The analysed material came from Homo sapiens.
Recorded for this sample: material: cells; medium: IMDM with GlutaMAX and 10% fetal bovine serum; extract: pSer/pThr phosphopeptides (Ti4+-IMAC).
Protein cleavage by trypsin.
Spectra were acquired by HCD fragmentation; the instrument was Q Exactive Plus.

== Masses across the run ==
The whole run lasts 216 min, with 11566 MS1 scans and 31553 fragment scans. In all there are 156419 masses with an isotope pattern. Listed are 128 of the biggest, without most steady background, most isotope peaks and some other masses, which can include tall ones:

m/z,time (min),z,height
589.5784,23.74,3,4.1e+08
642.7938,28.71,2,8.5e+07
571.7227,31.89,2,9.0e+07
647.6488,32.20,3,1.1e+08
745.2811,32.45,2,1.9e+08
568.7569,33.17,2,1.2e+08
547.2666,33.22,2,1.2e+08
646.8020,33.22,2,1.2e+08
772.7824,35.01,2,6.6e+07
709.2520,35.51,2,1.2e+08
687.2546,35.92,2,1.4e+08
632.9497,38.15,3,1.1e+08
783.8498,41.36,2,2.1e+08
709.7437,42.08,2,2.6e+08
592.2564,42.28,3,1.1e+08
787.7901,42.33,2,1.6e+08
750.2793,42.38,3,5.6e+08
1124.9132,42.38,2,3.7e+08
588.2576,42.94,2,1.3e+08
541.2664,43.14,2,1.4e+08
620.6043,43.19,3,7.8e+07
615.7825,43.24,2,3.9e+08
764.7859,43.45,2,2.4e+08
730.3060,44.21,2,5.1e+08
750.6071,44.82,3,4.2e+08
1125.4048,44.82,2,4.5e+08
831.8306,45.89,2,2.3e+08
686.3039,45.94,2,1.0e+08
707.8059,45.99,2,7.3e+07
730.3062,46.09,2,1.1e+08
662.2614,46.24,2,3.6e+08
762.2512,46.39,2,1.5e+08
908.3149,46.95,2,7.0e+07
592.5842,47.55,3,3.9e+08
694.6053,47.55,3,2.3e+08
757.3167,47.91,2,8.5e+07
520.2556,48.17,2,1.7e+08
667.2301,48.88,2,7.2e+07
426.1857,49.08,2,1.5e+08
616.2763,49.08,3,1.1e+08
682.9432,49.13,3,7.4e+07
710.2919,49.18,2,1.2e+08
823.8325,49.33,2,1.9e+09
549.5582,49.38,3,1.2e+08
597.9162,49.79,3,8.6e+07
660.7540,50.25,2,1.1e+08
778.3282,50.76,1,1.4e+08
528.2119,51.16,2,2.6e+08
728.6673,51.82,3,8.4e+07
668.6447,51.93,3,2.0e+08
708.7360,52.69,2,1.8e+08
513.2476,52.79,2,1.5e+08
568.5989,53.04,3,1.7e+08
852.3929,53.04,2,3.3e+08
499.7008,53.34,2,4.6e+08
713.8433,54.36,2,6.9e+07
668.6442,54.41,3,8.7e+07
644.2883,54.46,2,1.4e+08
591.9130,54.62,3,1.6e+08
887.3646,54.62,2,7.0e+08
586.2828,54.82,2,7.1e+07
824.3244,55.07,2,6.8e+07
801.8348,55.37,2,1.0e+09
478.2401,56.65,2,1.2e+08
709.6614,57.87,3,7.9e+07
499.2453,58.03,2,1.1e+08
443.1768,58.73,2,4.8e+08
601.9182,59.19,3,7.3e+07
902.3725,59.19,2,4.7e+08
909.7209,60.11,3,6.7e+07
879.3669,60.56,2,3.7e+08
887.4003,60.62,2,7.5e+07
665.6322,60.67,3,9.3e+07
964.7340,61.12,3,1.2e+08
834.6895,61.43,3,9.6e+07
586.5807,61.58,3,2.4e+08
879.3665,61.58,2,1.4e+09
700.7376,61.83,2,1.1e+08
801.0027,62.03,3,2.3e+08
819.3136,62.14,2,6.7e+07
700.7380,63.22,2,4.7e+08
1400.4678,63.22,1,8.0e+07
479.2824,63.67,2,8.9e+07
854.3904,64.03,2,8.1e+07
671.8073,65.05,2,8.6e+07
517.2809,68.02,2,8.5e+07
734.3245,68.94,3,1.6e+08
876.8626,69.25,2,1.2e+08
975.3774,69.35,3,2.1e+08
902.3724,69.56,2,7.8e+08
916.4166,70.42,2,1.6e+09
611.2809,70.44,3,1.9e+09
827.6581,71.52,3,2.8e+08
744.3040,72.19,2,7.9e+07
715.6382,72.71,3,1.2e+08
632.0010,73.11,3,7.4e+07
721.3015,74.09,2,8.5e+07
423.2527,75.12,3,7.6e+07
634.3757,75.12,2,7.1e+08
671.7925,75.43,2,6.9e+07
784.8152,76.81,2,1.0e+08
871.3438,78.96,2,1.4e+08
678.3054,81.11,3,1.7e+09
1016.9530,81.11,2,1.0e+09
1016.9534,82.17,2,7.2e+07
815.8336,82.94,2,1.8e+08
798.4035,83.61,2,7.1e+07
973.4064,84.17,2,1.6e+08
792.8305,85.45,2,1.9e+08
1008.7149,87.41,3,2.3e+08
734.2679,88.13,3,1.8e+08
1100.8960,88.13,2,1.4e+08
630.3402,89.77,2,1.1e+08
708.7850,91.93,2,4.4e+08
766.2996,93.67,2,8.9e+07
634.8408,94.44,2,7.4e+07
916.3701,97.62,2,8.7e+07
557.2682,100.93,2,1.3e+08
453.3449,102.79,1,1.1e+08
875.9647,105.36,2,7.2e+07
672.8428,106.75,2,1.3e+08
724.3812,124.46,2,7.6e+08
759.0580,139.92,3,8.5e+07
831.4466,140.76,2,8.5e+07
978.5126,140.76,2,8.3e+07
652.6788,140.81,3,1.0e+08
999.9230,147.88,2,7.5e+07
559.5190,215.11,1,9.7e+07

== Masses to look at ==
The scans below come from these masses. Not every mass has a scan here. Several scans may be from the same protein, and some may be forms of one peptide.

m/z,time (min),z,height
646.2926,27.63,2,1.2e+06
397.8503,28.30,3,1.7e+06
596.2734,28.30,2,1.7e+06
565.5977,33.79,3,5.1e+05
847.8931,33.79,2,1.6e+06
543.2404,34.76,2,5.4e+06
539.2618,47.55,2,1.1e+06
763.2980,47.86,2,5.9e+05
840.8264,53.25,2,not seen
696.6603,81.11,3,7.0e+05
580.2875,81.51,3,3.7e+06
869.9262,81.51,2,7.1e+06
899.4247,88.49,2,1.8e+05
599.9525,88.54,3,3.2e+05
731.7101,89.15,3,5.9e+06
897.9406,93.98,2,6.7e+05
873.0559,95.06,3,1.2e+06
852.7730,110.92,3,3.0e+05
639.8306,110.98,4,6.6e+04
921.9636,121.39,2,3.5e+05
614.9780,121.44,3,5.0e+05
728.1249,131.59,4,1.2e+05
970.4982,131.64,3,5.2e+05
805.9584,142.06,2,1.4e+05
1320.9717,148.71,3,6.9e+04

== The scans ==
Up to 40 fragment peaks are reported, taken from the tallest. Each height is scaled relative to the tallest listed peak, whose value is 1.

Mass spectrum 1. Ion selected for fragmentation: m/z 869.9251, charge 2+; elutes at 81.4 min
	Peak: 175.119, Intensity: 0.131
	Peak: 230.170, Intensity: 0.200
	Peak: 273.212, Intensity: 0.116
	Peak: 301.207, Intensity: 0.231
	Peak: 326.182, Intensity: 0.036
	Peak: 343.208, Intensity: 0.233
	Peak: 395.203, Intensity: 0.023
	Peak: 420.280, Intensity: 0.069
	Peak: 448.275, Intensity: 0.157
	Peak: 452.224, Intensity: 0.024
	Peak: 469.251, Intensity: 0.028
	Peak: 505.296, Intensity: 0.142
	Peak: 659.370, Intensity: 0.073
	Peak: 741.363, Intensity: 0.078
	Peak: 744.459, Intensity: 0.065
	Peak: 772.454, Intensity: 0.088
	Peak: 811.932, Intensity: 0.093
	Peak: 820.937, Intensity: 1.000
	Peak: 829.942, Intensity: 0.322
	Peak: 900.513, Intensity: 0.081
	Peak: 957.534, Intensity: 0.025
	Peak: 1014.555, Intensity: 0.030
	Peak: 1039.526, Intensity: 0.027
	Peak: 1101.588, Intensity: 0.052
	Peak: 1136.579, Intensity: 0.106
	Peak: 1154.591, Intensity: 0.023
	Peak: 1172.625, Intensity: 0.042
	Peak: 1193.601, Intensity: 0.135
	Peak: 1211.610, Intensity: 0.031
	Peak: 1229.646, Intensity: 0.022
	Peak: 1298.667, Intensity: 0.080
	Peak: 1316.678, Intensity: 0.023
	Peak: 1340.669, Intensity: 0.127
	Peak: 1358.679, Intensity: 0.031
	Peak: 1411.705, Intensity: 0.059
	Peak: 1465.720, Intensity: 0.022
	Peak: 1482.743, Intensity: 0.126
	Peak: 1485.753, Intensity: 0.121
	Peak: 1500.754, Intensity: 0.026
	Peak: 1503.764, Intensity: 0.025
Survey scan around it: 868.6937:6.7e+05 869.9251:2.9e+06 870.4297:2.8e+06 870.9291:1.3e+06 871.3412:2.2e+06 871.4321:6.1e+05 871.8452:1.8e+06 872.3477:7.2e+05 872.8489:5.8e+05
Leading candidate: [TMT6plex]-AFGPGLQGGSAGS[Phospho]PAR
How sure: very high, 99%
Close rivals: none close
Source protein: Filamin-A (FLNA, P21333)
Assignments:
mz,ion
175.119,y1
343.208,y3
301.207,b1
448.275,b2
505.296,b3
659.370,b5
772.454,b6
900.513,b7
957.534,b8
1014.555,b9
1101.588,b10
1172.625,b11
1229.646,b12
326.182,y3-NH3
469.251,y5-H3PO4
741.363,y9-H3PO4
1039.526,y12-H3PO4
1136.579,y13-H3PO4
1193.601,y14-H3PO4
1340.669,y15-H3PO4
1298.667,b13-H3PO4
273.212,a1
420.280,a2
744.459,a6
820.937,p-H3PO4 2+
230.170,cleaved tag

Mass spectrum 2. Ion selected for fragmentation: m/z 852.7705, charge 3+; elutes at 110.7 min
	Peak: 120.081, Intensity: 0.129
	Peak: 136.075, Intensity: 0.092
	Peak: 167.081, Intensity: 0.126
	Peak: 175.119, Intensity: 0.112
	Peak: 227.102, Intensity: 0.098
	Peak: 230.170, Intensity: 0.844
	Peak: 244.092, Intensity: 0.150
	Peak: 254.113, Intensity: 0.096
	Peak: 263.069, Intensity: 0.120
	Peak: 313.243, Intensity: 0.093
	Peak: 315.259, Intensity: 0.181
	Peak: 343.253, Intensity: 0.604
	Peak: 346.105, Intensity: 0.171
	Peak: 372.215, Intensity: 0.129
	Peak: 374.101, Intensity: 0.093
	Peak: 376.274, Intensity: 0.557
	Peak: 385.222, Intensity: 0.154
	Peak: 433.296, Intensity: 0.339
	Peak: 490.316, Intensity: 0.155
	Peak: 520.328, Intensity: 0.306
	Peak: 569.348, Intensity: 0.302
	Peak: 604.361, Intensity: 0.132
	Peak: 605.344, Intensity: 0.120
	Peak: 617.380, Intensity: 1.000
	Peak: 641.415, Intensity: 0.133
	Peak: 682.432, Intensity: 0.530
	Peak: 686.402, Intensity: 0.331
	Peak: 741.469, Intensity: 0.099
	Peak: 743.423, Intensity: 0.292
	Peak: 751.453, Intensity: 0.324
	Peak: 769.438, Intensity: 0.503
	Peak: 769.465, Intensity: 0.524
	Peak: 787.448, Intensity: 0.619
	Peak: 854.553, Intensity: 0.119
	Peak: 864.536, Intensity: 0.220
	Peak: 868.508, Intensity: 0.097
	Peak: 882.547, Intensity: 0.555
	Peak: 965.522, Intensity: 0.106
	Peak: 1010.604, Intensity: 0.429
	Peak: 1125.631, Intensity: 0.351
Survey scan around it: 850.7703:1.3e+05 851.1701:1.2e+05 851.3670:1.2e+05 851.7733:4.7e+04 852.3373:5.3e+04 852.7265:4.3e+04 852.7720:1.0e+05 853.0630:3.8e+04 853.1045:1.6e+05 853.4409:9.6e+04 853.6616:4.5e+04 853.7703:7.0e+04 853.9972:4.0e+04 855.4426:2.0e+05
Leading candidate: [TMT6plex]-IPEISIQDM[Oxidation]TAQVTS[Phospho]PSGK[TMT6plex]
How sure: very high, 98%
Close rivals: none close
Source protein: Filamin-A (FLNA, P21333)
Assignments:
mz,ion
376.274,y1
433.296,y2
520.328,y3
617.380,y4
343.253,b1
569.348,b3
682.432,b4
769.465,b5
882.547,b6
1010.604,b7
1125.631,b8
686.402,y5-H3PO4
787.448,y6-H3PO4
751.453,b5-H2O
864.536,b6-H2O
315.259,a1
741.469,a5
854.553,a6
227.102,internal-PE
244.092,internal-QD
263.069,internal-DM[Oxidation]
230.170,cleaved tag

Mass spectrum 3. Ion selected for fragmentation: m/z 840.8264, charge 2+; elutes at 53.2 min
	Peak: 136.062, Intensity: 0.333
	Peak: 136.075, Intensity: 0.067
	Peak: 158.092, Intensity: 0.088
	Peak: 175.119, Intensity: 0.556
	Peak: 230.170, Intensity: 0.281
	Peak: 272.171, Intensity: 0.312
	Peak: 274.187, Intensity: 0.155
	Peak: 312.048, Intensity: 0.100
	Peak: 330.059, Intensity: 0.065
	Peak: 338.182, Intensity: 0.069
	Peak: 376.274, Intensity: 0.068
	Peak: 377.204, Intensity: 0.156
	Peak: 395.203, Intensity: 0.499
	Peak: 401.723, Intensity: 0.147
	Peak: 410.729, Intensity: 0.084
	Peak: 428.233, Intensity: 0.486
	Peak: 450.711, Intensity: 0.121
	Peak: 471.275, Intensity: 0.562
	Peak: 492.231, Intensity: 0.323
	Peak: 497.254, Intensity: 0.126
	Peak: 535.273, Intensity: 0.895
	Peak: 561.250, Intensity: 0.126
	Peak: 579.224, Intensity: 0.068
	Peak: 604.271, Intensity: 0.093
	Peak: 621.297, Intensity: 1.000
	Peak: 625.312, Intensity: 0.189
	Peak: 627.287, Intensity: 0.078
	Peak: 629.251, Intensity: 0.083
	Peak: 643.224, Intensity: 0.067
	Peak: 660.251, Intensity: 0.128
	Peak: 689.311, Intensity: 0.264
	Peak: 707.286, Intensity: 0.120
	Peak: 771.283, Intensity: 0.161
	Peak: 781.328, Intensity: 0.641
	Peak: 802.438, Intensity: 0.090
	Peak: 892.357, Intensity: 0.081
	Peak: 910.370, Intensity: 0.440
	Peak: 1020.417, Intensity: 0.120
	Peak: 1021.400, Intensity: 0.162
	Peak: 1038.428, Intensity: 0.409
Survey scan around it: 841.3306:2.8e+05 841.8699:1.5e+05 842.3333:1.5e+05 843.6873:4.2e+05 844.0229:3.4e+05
Leading candidate: [TMT6plex]-M[Oxidation]DC[Trioxidation]QEC[Carbamidomethyl]PEGYR
How sure: high, 90%
Close rivals: none close
Source protein: Filamin-A (FLNA, P21333)
Assignments:
mz,ion
175.119,y1
338.182,y2
395.203,y3
621.297,y5
781.328,y6
910.370,y7
1038.428,y8
377.204,b1
492.231,b2
643.224,b3
771.283,b4
158.092,y1-NH3
604.271,y5-NH3
892.357,y7-H2O
1020.417,y8-H2O
1021.400,y8-NH3
428.233,b2-CH4SO
579.224,b3-CH4SO
707.286,b4-CH4SO
136.075,imm. Y
230.170,cleaved tag

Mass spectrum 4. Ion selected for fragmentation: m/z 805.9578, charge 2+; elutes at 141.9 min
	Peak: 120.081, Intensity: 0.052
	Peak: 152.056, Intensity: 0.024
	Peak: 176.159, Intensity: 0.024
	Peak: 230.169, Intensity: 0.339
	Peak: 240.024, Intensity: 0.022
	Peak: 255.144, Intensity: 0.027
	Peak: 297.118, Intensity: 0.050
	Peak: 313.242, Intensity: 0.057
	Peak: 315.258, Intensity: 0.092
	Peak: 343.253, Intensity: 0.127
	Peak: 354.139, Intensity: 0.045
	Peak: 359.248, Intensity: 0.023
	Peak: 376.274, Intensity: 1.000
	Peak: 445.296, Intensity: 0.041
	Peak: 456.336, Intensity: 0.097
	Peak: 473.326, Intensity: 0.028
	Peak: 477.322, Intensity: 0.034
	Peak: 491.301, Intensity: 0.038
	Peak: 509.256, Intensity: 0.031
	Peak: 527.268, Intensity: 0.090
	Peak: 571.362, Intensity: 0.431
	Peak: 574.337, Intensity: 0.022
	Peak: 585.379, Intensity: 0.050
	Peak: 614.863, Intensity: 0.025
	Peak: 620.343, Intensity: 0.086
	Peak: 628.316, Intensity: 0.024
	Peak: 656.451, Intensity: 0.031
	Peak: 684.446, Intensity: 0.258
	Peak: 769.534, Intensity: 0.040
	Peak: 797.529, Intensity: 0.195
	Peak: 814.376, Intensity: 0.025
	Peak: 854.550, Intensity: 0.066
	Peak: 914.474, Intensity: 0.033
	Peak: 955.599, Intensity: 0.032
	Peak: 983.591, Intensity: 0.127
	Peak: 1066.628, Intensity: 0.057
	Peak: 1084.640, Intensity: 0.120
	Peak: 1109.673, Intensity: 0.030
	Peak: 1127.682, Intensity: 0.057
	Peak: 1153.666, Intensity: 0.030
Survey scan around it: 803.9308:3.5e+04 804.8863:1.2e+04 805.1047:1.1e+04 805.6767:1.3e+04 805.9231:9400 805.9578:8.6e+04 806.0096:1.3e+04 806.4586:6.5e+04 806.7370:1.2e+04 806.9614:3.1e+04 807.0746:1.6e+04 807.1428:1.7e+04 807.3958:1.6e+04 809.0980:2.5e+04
Leading candidate: [TMT6plex]-ILDILGETC[Trioxidation]K[TMT6plex]
How sure: high, 90%
Close rivals: none close
Source protein: Scaffold attachment factor B1 (SAFB, Q15424) (or a close relative)
Assignments:
mz,ion
376.274,y1
527.268,y2
628.316,y3
814.376,y5
343.253,b1
456.336,b2
571.362,b3
684.446,b4
797.529,b5
854.550,b6
983.591,b7
1084.640,b8
359.248,y1-NH3
509.256,y2-H2O
1066.628,b8-H2O
315.258,a1
656.451,a4
769.534,a5
955.599,a7
230.169,cleaved tag

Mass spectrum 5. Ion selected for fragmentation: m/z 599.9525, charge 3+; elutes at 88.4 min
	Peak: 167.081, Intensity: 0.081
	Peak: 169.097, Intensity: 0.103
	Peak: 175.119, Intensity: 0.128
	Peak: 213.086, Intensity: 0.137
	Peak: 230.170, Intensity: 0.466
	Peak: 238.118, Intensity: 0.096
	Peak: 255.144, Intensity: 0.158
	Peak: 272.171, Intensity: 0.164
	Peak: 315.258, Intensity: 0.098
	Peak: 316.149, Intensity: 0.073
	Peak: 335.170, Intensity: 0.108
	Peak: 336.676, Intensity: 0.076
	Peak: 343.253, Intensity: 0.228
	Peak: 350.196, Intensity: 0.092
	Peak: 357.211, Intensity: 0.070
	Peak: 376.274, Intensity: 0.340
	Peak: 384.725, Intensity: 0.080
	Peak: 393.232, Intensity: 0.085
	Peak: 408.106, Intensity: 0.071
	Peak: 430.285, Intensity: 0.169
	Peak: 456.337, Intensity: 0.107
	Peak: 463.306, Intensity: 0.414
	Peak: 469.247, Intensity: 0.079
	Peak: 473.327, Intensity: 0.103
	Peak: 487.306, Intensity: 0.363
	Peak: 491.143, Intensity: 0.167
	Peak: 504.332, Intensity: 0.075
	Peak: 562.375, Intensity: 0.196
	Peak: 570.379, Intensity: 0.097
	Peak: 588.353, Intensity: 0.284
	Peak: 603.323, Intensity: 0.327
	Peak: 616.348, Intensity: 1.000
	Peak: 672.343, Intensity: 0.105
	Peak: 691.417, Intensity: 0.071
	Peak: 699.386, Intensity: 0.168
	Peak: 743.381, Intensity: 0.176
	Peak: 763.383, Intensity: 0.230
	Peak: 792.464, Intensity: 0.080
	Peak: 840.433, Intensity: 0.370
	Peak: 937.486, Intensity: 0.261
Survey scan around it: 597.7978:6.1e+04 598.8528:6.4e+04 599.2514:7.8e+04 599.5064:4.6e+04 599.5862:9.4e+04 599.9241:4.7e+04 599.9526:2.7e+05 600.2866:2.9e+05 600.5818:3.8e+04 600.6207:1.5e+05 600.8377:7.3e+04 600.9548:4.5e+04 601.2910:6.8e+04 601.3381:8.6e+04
Leading candidate: [TMT6plex]-LSGEM[Oxidation]PPAS[Phospho]PSFPR
How sure: very high, 98%
Close rivals: none close
Source protein: Lethal(3)malignant brain tumor-like protein 3 (L3MBTL3, Q96JM7)
Assignments:
mz,ion
175.119,y1
272.171,y2
603.323,y5
343.253,b1
430.285,b2
487.306,b3
616.348,b4
763.383,b5
255.144,y2-NH3
672.343,y6-H3PO4
336.676,y6-H3PO4 2+
743.381,y7-H3PO4
840.433,y8-H3PO4
937.486,y9-H3PO4
469.247,y9-H3PO4 2+
699.386,b5-CH4SO
315.258,a1
588.353,a4
169.097,internal-PA
230.170,cleaved tag

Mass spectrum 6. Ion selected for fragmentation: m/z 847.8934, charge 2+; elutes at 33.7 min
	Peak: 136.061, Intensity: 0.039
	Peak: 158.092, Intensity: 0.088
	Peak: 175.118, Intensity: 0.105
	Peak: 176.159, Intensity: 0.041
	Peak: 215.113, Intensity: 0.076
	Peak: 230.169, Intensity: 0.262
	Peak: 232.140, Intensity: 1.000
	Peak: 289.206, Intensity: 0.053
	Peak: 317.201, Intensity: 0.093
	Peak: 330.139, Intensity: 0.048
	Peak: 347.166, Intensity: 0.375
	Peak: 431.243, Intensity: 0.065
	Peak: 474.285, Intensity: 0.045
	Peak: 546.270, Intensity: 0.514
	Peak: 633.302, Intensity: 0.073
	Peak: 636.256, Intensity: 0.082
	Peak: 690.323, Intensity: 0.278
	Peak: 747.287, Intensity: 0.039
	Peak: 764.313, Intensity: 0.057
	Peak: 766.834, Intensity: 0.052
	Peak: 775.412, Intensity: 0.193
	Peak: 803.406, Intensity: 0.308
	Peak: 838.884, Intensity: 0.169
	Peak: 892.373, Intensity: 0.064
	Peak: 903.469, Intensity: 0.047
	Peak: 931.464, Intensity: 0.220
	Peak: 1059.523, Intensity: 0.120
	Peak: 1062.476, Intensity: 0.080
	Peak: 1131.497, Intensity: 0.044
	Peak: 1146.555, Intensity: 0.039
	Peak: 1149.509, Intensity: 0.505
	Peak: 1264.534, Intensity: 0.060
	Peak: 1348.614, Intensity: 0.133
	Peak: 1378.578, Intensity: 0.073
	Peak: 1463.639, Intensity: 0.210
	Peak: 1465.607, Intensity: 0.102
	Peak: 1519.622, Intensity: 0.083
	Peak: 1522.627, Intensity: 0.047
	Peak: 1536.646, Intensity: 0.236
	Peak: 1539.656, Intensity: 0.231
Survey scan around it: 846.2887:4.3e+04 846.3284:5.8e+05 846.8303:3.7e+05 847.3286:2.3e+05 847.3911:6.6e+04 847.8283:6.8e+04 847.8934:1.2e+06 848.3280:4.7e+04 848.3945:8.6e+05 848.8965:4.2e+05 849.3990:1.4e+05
Leading candidate: [TMT6plex]-SNDSGIQQSSDDGR
How sure: very high, 99%
Close rivals: none close
Source protein: Arf-GAP with coiled-coil, ANK repeat and PH domain-containing protein 2 (ACAP2, Q15057)
Assignments:
mz,ion
175.118,y1
232.140,y2
347.166,y3
636.256,y6
764.313,y7
892.373,y8
1062.476,y10
1149.509,y11
1264.534,y12
1378.578,y13
317.201,b1
431.243,b2
546.270,b3
633.302,b4
690.323,b5
803.406,b6
931.464,b7
1059.523,b8
1146.555,b9
1348.614,b11
1463.639,b12
158.092,y1-NH3
215.113,y2-NH3
330.139,y3-NH3
747.287,y7-NH3
1131.497,y11-H2O
289.206,a1
775.412,a6
903.469,a7
838.884,p-H2O 2+
230.169,cleaved tag

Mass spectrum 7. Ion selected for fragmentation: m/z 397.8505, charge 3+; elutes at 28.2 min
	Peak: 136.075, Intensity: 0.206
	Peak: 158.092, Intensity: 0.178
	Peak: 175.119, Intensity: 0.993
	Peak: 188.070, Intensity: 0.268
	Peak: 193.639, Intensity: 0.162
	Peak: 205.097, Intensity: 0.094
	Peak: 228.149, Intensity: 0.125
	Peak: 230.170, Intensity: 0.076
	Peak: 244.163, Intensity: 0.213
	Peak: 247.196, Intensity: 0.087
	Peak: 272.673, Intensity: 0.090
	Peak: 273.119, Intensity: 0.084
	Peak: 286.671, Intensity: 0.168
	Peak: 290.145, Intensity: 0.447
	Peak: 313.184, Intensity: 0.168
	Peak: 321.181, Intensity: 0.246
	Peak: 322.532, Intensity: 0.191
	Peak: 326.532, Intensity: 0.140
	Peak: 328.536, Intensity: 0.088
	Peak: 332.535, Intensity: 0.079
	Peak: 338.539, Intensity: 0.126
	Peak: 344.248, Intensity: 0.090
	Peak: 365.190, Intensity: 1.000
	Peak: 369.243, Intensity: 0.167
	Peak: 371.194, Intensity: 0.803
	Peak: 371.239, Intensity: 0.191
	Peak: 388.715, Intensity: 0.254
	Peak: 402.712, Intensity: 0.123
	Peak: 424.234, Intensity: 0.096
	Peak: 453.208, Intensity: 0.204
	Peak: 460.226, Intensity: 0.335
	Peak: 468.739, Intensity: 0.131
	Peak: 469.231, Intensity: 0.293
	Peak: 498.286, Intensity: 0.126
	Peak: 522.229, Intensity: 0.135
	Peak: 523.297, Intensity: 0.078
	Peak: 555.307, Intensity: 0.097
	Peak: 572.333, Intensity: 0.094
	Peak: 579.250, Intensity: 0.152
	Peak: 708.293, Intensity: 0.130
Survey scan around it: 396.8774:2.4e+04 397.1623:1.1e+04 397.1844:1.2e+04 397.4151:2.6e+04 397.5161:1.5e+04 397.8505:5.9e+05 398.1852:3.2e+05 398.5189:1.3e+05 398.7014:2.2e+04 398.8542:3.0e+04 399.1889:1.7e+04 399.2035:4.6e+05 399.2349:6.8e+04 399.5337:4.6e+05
Leading candidate: [TMT6plex]-REGS[Phospho]YDR
How sure: very high, 98%
Close rivals: none close
Source protein: Nuclear receptor coactivator 5 (NCOA5, Q9HCD5)
Assignments:
mz,ion
175.119,y1
290.145,y2
453.208,y3
193.639,b1 2+
572.333,b3
286.671,b3 2+
158.092,y1-NH3
273.119,y2-NH3
522.229,y4-H3PO4
579.250,y5-H3PO4
708.293,y6-H3PO4
498.286,b2-NH3
555.307,b3-NH3
321.181,b4-H3PO4 2+
402.712,b5-H3PO4 2+
460.226,b6-H3PO4 2+
365.190,p-H3PO4 3+
136.075,imm. Y
230.170,cleaved tag

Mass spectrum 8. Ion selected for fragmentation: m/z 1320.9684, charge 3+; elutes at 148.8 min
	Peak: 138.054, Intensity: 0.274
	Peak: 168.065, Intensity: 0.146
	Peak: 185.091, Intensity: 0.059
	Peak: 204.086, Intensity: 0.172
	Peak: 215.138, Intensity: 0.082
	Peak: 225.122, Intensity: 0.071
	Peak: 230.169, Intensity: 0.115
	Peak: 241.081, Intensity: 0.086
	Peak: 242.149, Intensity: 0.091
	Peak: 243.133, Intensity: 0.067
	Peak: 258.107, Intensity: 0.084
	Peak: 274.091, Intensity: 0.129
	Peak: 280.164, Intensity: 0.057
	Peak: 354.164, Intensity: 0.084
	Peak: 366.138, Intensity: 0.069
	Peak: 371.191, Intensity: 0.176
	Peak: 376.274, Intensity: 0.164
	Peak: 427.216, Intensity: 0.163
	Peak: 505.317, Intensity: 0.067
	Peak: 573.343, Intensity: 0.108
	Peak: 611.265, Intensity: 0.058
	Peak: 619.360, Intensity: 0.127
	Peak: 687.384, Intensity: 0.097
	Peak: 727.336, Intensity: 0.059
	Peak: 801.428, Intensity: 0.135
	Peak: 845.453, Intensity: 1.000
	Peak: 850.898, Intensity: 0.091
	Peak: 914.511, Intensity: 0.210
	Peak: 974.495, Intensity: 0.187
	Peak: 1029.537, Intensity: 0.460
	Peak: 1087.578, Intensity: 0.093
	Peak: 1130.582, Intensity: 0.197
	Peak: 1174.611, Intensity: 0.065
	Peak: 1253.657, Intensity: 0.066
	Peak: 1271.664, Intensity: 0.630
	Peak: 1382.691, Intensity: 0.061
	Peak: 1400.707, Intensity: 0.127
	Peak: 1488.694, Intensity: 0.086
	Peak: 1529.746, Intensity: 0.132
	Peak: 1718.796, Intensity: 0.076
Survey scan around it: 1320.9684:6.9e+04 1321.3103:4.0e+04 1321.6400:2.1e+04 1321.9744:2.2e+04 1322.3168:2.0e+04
Leading candidate: [TMT6plex]-ETINNLDTSS[Phospho]SDFTILQEIEEPSLEPENEK[TMT6plex] at M+1
How sure: very low, 30%
Close rivals: [TMT6plex]-ETINNLDTS[Phospho]SSDFTILQEIEEPSLEPENEK[TMT6plex] at M+1 (very low, 30%); [TMT6plex]-ETINNLDTSSS[Phospho]DFTILQEIEEPSLEPENEK[TMT6plex] at M+1 (very low, 25%); [TMT6plex]-ETINNLDTSSSDFT[Phospho]ILQEIEEPSLEPENEK[TMT6plex] at M+1 (very low, 10%)
The fragments leave the site open.
Source protein: Scaffold attachment factor B1 (SAFB, Q15424)
Assignments for the leading candidate:
mz,ion
376.274,y1
505.317,y2
619.360,y3
845.453,y5
974.495,y6
1087.578,y7
1174.611,y8
1271.664,y9
1400.707,y10
1529.746,y11
573.343,b3
687.384,b4
801.428,b5
914.511,b6
1029.537,b7
1130.582,b8
1253.657,y9-H2O
1382.691,y10-H2O
1488.694,b12-H3PO4
185.091,internal-PS
215.138,internal-TI
225.122,internal-EI-H2O
242.149,internal-LQ
243.133,internal-EI
258.107,internal-QE
371.191,internal-LQE
427.216,internal-EPSL
230.169,cleaved tag

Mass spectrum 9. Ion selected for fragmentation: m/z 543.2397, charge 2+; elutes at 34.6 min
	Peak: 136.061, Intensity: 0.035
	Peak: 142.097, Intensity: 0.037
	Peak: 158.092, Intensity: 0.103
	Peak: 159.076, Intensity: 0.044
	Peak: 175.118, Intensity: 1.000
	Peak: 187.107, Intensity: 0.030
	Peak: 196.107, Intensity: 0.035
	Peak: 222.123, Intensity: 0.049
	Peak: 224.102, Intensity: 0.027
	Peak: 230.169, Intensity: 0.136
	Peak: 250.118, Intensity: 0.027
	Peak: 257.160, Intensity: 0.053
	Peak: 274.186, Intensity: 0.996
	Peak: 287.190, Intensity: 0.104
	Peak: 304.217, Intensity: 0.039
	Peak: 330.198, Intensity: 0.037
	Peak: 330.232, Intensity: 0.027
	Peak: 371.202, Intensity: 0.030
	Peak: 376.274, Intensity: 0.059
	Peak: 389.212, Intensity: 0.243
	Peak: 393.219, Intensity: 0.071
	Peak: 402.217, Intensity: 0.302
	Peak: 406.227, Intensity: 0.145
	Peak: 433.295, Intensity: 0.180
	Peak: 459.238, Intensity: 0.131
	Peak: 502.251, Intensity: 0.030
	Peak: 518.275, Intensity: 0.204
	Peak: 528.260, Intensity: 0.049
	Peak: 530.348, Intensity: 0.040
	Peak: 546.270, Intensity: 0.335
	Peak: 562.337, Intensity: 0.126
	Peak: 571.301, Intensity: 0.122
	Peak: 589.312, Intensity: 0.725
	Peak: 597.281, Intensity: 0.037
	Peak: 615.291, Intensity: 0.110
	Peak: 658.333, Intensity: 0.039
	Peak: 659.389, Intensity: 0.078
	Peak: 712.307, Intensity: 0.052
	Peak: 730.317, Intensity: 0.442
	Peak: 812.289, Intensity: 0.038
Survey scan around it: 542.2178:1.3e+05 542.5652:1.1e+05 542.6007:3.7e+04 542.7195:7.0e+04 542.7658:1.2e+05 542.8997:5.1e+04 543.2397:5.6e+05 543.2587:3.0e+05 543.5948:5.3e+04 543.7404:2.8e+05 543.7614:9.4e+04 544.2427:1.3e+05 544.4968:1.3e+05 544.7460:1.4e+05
Leading candidate: [TMT6plex]-GDGSC[Trioxidation]DVR
How sure: high, 90%
Close rivals: none close
Source protein: Filamin-A (FLNA, P21333) (or a close relative)
Assignments:
mz,ion
175.118,y1
274.186,y2
389.212,y3
287.190,b1
402.217,b2
459.238,b3
546.270,b4
812.289,b6
158.092,y1-NH3
257.160,y2-NH3
371.202,y3-H2O
528.260,b4-H2O
518.275,a4
230.169,cleaved tag

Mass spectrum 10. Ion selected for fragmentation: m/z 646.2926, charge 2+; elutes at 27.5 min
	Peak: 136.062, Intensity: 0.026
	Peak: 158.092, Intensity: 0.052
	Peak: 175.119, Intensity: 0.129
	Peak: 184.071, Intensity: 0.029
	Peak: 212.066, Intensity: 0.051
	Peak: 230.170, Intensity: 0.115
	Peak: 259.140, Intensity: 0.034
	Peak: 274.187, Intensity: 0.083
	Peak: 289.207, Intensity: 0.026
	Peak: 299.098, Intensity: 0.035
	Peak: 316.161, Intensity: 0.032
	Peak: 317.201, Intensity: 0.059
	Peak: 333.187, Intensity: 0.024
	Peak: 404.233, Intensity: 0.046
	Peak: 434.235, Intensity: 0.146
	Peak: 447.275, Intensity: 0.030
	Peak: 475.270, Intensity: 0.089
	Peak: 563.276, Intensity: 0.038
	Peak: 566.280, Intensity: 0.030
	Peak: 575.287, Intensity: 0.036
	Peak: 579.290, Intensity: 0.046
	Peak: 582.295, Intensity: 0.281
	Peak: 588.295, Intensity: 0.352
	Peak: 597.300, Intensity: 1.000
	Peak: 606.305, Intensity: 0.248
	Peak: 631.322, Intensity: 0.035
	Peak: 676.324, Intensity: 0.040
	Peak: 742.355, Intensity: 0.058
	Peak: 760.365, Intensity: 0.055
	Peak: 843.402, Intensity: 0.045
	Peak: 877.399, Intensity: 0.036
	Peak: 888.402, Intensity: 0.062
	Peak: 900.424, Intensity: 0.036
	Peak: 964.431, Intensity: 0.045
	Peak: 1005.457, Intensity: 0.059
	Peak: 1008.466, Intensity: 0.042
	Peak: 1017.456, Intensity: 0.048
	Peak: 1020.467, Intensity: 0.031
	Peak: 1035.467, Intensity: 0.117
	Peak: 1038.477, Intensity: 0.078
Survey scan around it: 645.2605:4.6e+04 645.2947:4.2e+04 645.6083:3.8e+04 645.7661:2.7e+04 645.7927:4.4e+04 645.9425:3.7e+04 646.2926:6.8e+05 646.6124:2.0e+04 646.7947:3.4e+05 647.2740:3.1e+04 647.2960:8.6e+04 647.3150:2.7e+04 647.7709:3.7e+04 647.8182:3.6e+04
Leading candidate: [TMT6plex]-SSASS[Phospho]ETGTR
How sure: very low, 15%
Close rivals: [TMT6plex]-SSAS[Phospho]SETGTR (very low, 15%)
The fragments leave the site open.
Source protein: Scaffold attachment factor B1 (SAFB, Q15424), if the peptide is right
Assignments for the leading candidate:
mz,ion
175.119,y1
333.187,y3
434.235,y4
563.276,y5
317.201,b1
404.233,b2
475.270,b3
158.092,y1-NH3
259.140,y2-NH3
316.161,y3-NH3
877.399,y9-H3PO4
631.322,b5-H3PO4
760.365,b6-H3PO4
289.207,a1
447.275,a3
597.300,p-H3PO4 2+
230.170,cleaved tag

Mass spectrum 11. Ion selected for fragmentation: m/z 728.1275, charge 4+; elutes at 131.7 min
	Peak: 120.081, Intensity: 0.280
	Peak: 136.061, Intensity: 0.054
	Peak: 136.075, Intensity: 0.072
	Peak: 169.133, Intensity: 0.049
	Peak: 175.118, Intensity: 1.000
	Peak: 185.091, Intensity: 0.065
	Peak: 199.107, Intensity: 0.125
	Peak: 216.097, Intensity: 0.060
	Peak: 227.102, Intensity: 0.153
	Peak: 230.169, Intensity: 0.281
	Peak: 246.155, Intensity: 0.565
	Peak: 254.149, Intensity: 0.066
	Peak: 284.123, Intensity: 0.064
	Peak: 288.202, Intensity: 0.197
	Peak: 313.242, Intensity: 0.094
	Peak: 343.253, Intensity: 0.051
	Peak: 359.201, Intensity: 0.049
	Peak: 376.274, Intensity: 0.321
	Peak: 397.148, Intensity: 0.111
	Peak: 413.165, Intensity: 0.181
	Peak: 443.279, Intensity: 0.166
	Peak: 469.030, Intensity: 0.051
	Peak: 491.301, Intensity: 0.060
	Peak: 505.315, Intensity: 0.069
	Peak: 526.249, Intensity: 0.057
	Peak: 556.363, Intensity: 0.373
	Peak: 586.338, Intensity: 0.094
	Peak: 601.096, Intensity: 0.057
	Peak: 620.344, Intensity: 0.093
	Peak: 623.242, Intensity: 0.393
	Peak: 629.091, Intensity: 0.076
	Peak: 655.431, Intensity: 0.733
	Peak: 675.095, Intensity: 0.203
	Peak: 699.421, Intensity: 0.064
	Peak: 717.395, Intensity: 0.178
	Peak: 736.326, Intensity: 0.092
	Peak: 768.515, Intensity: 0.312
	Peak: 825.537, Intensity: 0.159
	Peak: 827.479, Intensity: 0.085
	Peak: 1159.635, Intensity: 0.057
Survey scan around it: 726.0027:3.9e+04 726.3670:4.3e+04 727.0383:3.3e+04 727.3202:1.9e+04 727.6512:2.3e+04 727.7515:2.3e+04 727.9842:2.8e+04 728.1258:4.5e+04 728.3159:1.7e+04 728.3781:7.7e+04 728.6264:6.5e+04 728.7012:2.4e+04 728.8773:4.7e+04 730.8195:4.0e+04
Leading candidate: [TMT6plex]-NVLVIGTTGSQTTFLPEGELPEC[Trioxidation]AR
How sure: low, 40%
Close rivals: none close
Source protein: Protein DDI1 homolog 2 (DDI2, Q5TDH0), if the peptide is right
Assignments:
mz,ion
175.118,y1
246.155,y2
397.148,y3
623.242,y5
736.326,y6
443.279,b2
556.363,b3
655.431,b4
768.515,b5
825.537,b6
199.107,internal-PE-CO
216.097,internal-SQ
227.102,internal-PE
284.123,internal-PEG
413.165,internal-PEGE
526.249,internal-PEGEL
120.081,imm. F
230.169,cleaved tag

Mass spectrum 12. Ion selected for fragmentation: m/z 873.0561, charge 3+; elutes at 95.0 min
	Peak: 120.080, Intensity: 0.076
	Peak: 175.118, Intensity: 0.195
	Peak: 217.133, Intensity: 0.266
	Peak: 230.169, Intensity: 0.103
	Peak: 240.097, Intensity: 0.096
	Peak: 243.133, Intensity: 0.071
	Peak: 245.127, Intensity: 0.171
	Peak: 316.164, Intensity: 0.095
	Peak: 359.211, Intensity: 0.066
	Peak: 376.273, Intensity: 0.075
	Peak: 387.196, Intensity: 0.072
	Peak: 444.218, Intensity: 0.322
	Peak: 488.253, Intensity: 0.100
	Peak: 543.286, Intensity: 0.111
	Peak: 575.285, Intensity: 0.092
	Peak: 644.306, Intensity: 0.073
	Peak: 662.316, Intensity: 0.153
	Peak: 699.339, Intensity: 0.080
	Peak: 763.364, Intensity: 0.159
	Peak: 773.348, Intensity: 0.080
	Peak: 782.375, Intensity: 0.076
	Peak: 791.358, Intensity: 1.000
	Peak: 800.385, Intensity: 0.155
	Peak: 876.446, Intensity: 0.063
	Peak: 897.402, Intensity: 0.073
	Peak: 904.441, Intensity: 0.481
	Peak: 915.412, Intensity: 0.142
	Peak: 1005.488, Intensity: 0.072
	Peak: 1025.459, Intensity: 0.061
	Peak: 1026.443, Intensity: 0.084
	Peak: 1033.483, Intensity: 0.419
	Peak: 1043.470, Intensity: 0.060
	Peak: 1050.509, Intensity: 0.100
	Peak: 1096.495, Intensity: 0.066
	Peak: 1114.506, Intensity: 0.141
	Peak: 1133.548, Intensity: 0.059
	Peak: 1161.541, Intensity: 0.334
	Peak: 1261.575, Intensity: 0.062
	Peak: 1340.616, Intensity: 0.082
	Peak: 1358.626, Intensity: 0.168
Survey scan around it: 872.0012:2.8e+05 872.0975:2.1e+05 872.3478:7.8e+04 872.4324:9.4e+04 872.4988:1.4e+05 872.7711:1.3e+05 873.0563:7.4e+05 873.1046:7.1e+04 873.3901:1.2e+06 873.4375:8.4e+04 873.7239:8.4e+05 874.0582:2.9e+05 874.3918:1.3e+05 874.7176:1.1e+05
Leading candidate: [TMT6plex]-EESSELEQPFAQDTS[Phospho]SVGPDR
How sure: low, 55%
Close rivals: [TMT6plex]-EESSELEQPFAQDTSS[Phospho]VGPDR (low, 40%)
The fragments leave the site open.
Source protein: Scaffold attachment factor B1 (SAFB, Q15424) (or a close relative)
Assignments for the leading candidate:
mz,ion
175.118,y1
387.196,y3
444.218,y4
543.286,y5
359.211,b1
488.253,b2
575.285,b3
662.316,b4
791.358,b5
904.441,b6
1033.483,b7
1161.541,b8
699.339,y7-H3PO4
800.385,y8-H3PO4
915.412,y9-H3PO4
1043.470,y10-H3PO4
1114.506,y11-H3PO4
1261.575,y12-H3PO4
1358.626,y13-H3PO4
644.306,b4-H2O
773.348,b5-H2O
763.364,a5
876.446,a6
1005.488,a7
1133.548,a8
217.133,internal-PF-CO
243.133,internal-EL
245.127,internal-PF
316.164,internal-PFA
120.080,imm. F
230.169,cleaved tag

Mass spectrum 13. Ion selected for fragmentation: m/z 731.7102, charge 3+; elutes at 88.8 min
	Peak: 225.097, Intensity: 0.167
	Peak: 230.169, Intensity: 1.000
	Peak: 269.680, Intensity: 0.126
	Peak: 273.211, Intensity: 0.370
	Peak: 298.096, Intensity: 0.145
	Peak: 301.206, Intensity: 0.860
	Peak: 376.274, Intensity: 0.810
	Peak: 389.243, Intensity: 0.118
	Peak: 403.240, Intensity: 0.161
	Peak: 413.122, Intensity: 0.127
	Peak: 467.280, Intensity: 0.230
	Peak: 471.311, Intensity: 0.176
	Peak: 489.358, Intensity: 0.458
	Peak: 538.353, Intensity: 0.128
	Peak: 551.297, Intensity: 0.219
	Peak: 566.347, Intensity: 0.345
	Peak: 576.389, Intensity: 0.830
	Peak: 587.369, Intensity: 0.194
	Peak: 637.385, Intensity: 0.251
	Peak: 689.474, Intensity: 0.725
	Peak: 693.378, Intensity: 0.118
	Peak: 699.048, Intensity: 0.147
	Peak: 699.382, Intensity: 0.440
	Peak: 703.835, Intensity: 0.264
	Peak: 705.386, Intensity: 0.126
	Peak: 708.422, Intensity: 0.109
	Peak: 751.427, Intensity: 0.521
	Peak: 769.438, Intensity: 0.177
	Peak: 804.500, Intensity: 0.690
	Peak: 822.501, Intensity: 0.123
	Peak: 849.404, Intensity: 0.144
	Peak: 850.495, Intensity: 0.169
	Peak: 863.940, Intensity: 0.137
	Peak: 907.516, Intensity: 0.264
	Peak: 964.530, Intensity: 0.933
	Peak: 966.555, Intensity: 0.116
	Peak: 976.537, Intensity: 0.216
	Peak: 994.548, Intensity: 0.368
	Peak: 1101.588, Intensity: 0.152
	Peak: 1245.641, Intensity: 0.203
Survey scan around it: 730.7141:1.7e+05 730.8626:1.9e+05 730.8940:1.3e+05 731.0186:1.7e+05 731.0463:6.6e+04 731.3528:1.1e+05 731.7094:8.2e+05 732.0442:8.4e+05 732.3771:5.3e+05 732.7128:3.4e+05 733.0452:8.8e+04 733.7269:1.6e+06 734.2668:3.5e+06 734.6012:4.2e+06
Leading candidate: [TMT6plex]-APS[Phospho]VANVGSHC[Carbamidomethyl]DLSLK[TMT6plex]
How sure: very high, 99%
Close rivals: none close
Source protein: Filamin-A (FLNA, P21333)
Assignments:
mz,ion
376.274,y1
489.358,y2
576.389,y3
689.474,y4
804.500,y5
964.530,y6
1101.588,y7
551.297,y7 2+
1245.641,y9
301.206,b1
849.404,b6
467.280,b3-H3PO4
566.347,b4-H3PO4
637.385,b5-H3PO4
751.427,b6-H3PO4
850.495,b7-H3PO4
907.516,b8-H3PO4
994.548,b9-H3PO4
703.835,b12-H3PO4 2+
273.211,a1
699.048,p-H3PO4 3+
225.097,internal-SH
298.096,internal-HC[Carbamidomethyl]
413.122,internal-HC[Carbamidomethyl]D
230.169,cleaved tag

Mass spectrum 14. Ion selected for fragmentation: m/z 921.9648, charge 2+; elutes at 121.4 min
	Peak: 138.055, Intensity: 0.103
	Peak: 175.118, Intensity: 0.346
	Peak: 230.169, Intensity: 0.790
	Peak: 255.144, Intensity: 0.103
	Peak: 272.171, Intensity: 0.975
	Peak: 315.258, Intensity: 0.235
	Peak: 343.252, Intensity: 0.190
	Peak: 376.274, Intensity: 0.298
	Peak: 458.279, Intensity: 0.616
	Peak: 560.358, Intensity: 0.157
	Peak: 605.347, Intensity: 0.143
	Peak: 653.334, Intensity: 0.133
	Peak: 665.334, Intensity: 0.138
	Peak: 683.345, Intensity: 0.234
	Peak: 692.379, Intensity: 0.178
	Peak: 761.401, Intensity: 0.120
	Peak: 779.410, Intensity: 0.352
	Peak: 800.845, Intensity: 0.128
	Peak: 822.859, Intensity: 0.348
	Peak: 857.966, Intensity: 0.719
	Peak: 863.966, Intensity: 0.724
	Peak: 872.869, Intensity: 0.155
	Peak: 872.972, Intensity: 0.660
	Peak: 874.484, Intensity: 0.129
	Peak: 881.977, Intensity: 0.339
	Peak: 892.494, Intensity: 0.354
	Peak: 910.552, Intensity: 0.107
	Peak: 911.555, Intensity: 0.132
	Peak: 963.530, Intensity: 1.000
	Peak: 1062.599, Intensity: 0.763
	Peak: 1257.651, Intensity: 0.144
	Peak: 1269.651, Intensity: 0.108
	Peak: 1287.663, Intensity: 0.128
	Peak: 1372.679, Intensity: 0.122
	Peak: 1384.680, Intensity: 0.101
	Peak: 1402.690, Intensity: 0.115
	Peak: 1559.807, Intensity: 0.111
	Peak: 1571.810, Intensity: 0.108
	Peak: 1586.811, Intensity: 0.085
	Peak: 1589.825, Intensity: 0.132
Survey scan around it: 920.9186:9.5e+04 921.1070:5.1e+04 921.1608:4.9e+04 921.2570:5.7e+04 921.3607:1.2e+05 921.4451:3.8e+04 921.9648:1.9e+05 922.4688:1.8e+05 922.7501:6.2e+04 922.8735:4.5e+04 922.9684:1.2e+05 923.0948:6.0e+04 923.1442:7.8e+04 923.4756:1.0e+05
Leading candidate: [TMT6plex]-IDFSSIAVPGTSS[Phospho]PR
How sure: high, 85%
Close rivals: [TMT6plex]-IDFSSIAVPGTS[Phospho]SPR (very low, 5%)
The fragments leave the site open.
Source protein: Protein DDI1 homolog 2 (DDI2, Q5TDH0)
Assignments for the leading candidate:
mz,ion
175.118,y1
272.171,y2
343.252,b1
458.279,b2
605.347,b3
692.379,b4
779.410,b5
892.494,b6
963.530,b7
1062.599,b8
255.144,y2-NH3
683.345,y7-H3PO4
1287.663,y13-H3PO4
1402.690,y14-H3PO4
761.401,b5-H2O
874.484,b6-H2O
315.258,a1
872.972,p-H3PO4 2+
230.169,cleaved tag

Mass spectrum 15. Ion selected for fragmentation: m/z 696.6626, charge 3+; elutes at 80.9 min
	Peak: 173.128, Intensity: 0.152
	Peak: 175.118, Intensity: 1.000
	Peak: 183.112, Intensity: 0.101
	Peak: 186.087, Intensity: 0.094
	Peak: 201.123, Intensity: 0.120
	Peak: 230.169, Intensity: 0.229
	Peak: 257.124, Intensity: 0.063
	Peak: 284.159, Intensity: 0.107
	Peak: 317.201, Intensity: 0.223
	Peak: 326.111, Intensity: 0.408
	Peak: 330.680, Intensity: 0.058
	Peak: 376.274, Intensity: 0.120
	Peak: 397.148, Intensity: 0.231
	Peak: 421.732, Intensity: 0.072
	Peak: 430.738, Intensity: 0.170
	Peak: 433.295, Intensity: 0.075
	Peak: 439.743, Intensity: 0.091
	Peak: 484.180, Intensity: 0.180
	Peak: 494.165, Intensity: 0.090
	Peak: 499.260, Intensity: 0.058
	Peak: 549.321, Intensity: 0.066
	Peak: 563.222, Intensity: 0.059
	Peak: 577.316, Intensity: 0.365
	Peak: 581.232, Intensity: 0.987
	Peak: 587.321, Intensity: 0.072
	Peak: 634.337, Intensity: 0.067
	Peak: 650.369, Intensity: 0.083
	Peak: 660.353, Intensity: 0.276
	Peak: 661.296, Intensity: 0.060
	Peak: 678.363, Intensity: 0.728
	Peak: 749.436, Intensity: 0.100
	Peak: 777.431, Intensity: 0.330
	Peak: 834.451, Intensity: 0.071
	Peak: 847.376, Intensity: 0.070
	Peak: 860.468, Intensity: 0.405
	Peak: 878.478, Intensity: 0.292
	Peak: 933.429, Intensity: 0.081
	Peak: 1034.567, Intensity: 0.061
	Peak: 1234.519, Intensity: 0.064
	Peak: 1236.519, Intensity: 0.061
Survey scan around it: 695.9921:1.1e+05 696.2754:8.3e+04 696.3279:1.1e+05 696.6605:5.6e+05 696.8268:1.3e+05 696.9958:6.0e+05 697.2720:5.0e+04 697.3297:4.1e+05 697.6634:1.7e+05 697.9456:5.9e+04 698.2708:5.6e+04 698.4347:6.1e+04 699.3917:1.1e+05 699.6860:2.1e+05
Leading candidate: [TMT6plex]-SPYTVTVGQAC[Carbamidomethyl]NPSAC[Trioxidation]R
How sure: high, 90%
Close rivals: none close
Source protein: Filamin-A (FLNA, P21333)
Assignments:
mz,ion
175.118,y1
326.111,y2
397.148,y3
484.180,y4
581.232,y5
317.201,b1
577.316,b3
678.363,b4
777.431,b5
878.478,b6
1034.567,b8
563.222,y5-H2O
660.353,b4-H2O
860.468,b6-H2O
549.321,a3
650.369,a4
749.436,a5
173.128,internal-TV-CO
183.112,internal-TV-H2O
186.087,internal-GQ
201.123,internal-TV
257.124,internal-GQA
230.169,cleaved tag

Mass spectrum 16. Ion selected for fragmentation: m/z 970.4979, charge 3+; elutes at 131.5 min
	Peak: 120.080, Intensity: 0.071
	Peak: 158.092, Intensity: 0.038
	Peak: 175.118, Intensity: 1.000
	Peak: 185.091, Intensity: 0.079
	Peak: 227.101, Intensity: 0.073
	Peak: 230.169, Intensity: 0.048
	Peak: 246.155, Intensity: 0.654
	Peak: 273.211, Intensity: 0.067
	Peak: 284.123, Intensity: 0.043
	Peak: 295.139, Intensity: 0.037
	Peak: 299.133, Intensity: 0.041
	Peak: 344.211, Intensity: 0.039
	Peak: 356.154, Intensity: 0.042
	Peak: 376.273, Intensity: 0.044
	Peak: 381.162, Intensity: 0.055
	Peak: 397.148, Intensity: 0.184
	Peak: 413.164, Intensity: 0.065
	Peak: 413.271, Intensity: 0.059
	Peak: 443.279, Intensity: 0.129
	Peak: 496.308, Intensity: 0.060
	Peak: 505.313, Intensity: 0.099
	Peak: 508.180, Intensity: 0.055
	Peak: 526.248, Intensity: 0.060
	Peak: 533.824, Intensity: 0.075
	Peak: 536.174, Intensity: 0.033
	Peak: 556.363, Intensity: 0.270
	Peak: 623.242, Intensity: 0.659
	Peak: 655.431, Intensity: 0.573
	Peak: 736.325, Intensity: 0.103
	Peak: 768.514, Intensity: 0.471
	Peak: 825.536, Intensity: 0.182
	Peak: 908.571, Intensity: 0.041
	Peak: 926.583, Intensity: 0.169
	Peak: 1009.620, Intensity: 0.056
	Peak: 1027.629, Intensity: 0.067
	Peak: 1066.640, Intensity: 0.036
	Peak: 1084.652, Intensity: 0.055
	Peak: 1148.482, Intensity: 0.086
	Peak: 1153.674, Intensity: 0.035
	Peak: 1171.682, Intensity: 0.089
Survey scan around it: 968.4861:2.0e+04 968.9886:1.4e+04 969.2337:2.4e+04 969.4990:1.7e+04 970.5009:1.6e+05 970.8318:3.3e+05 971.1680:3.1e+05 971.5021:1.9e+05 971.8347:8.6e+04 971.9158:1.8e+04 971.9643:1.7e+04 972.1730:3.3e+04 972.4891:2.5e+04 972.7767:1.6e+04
Leading candidate: [TMT6plex]-NVLVIGTTGSQTTFLPEGELPEC[Trioxidation]AR
How sure: high, 90%
Close rivals: none close
Source protein: Protein DDI1 homolog 2 (DDI2, Q5TDH0)
Assignments:
mz,ion
175.118,y1
246.155,y2
397.148,y3
623.242,y5
736.325,y6
1148.482,y10
344.211,b1
443.279,b2
556.363,b3
655.431,b4
768.514,b5
825.536,b6
926.583,b7
1027.629,b8
1084.652,b9
1171.682,b10
158.092,y1-NH3
508.180,y4-H2O
908.571,b7-H2O
1009.620,b8-H2O
1066.640,b9-H2O
1153.674,b10-H2O
227.101,internal-PE
284.123,internal-PEG
413.164,internal-PEGE
526.248,internal-PEGEL
120.080,imm. F
230.169,cleaved tag

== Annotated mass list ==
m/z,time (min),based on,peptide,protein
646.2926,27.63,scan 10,[TMT6plex]-SSASS[Phospho]ETGTR (only a guess),"SAFB, if the peptide is right"
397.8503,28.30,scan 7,[TMT6plex]-REGS[Phospho]YDR,NCOA5
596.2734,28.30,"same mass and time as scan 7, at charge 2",[TMT6plex]-REGS[Phospho]YDR,NCOA5
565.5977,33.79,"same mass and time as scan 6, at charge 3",[TMT6plex]-SNDSGIQQSSDDGR,ACAP2
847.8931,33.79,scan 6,[TMT6plex]-SNDSGIQQSSDDGR,ACAP2
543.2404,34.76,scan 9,[TMT6plex]-GDGSC[Trioxidation]DVR,FLNA (or a close relative)
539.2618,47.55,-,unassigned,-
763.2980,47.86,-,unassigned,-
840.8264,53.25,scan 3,[TMT6plex]-M[Oxidation]DC[Trioxidation]QEC[Carbamidomethyl]PEGYR,FLNA
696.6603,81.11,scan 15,[TMT6plex]-SPYTVTVGQAC[Carbamidomethyl]NPSAC[Trioxidation]R,FLNA
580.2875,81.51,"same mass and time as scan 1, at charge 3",[TMT6plex]-AFGPGLQGGSAGS[Phospho]PAR,FLNA
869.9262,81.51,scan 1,[TMT6plex]-AFGPGLQGGSAGS[Phospho]PAR,FLNA
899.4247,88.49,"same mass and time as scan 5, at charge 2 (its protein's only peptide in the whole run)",[TMT6plex]-LSGEM[Oxidation]PPAS[Phospho]PSFPR,L3MBTL3 (rests on one peptide)
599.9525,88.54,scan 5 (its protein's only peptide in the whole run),[TMT6plex]-LSGEM[Oxidation]PPAS[Phospho]PSFPR,L3MBTL3 (rests on one peptide)
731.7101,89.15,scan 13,[TMT6plex]-APS[Phospho]VANVGSHC[Carbamidomethyl]DLSLK[TMT6plex],FLNA
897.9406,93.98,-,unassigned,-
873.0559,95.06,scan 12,[TMT6plex]-EESSELEQPFAQDTS[Phospho]SVGPDR (site uncertain),SAFB (or a close relative)
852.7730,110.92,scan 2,[TMT6plex]-IPEISIQDM[Oxidation]TAQVTS[Phospho]PSGK[TMT6plex],FLNA
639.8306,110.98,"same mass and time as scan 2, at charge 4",[TMT6plex]-IPEISIQDM[Oxidation]TAQVTS[Phospho]PSGK[TMT6plex],FLNA
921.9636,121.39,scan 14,[TMT6plex]-IDFSSIAVPGTSS[Phospho]PR (site uncertain),DDI2
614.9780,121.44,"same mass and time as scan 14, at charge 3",[TMT6plex]-IDFSSIAVPGTSS[Phospho]PR (site uncertain),DDI2
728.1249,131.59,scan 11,[TMT6plex]-NVLVIGTTGSQTTFLPEGELPEC[Trioxidation]AR (only a guess),"DDI2, if the peptide is right"
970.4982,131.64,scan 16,[TMT6plex]-NVLVIGTTGSQTTFLPEGELPEC[Trioxidation]AR,DDI2
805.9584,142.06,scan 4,[TMT6plex]-ILDILGETC[Trioxidation]K[TMT6plex],SAFB (or a close relative)
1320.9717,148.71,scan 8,[TMT6plex]-ETINNLDTSS[Phospho]SDFTILQEIEEPSLEPENEK[TMT6plex] at M+1 (site uncertain),SAFB

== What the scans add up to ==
- Scans 1, 2, 3, 9, 13 and 15: 6 peptides of Filamin-A (FLNA, P21333). These scans cover residues 468-484, 627-634, 1072-1087, 2150-2184 and 2474-2484 of its 2647 residues. 1 of the peptides could also come from a close relative.
- Scans 4, 8 and 12: 3 peptides of Scaffold attachment factor B1 (SAFB, Q15424). These scans cover residues 187-226 and 232-252 of its 915 residues. 2 of the peptides could also come from a close relative. Scan 10 may belong here too.
- Scans 14 and 16: 2 peptides of Protein DDI1 homolog 2 (DDI2, Q5TDH0). These scans cover residues 94-108 and 339-363 of its 399 residues. Scan 11 may belong here too.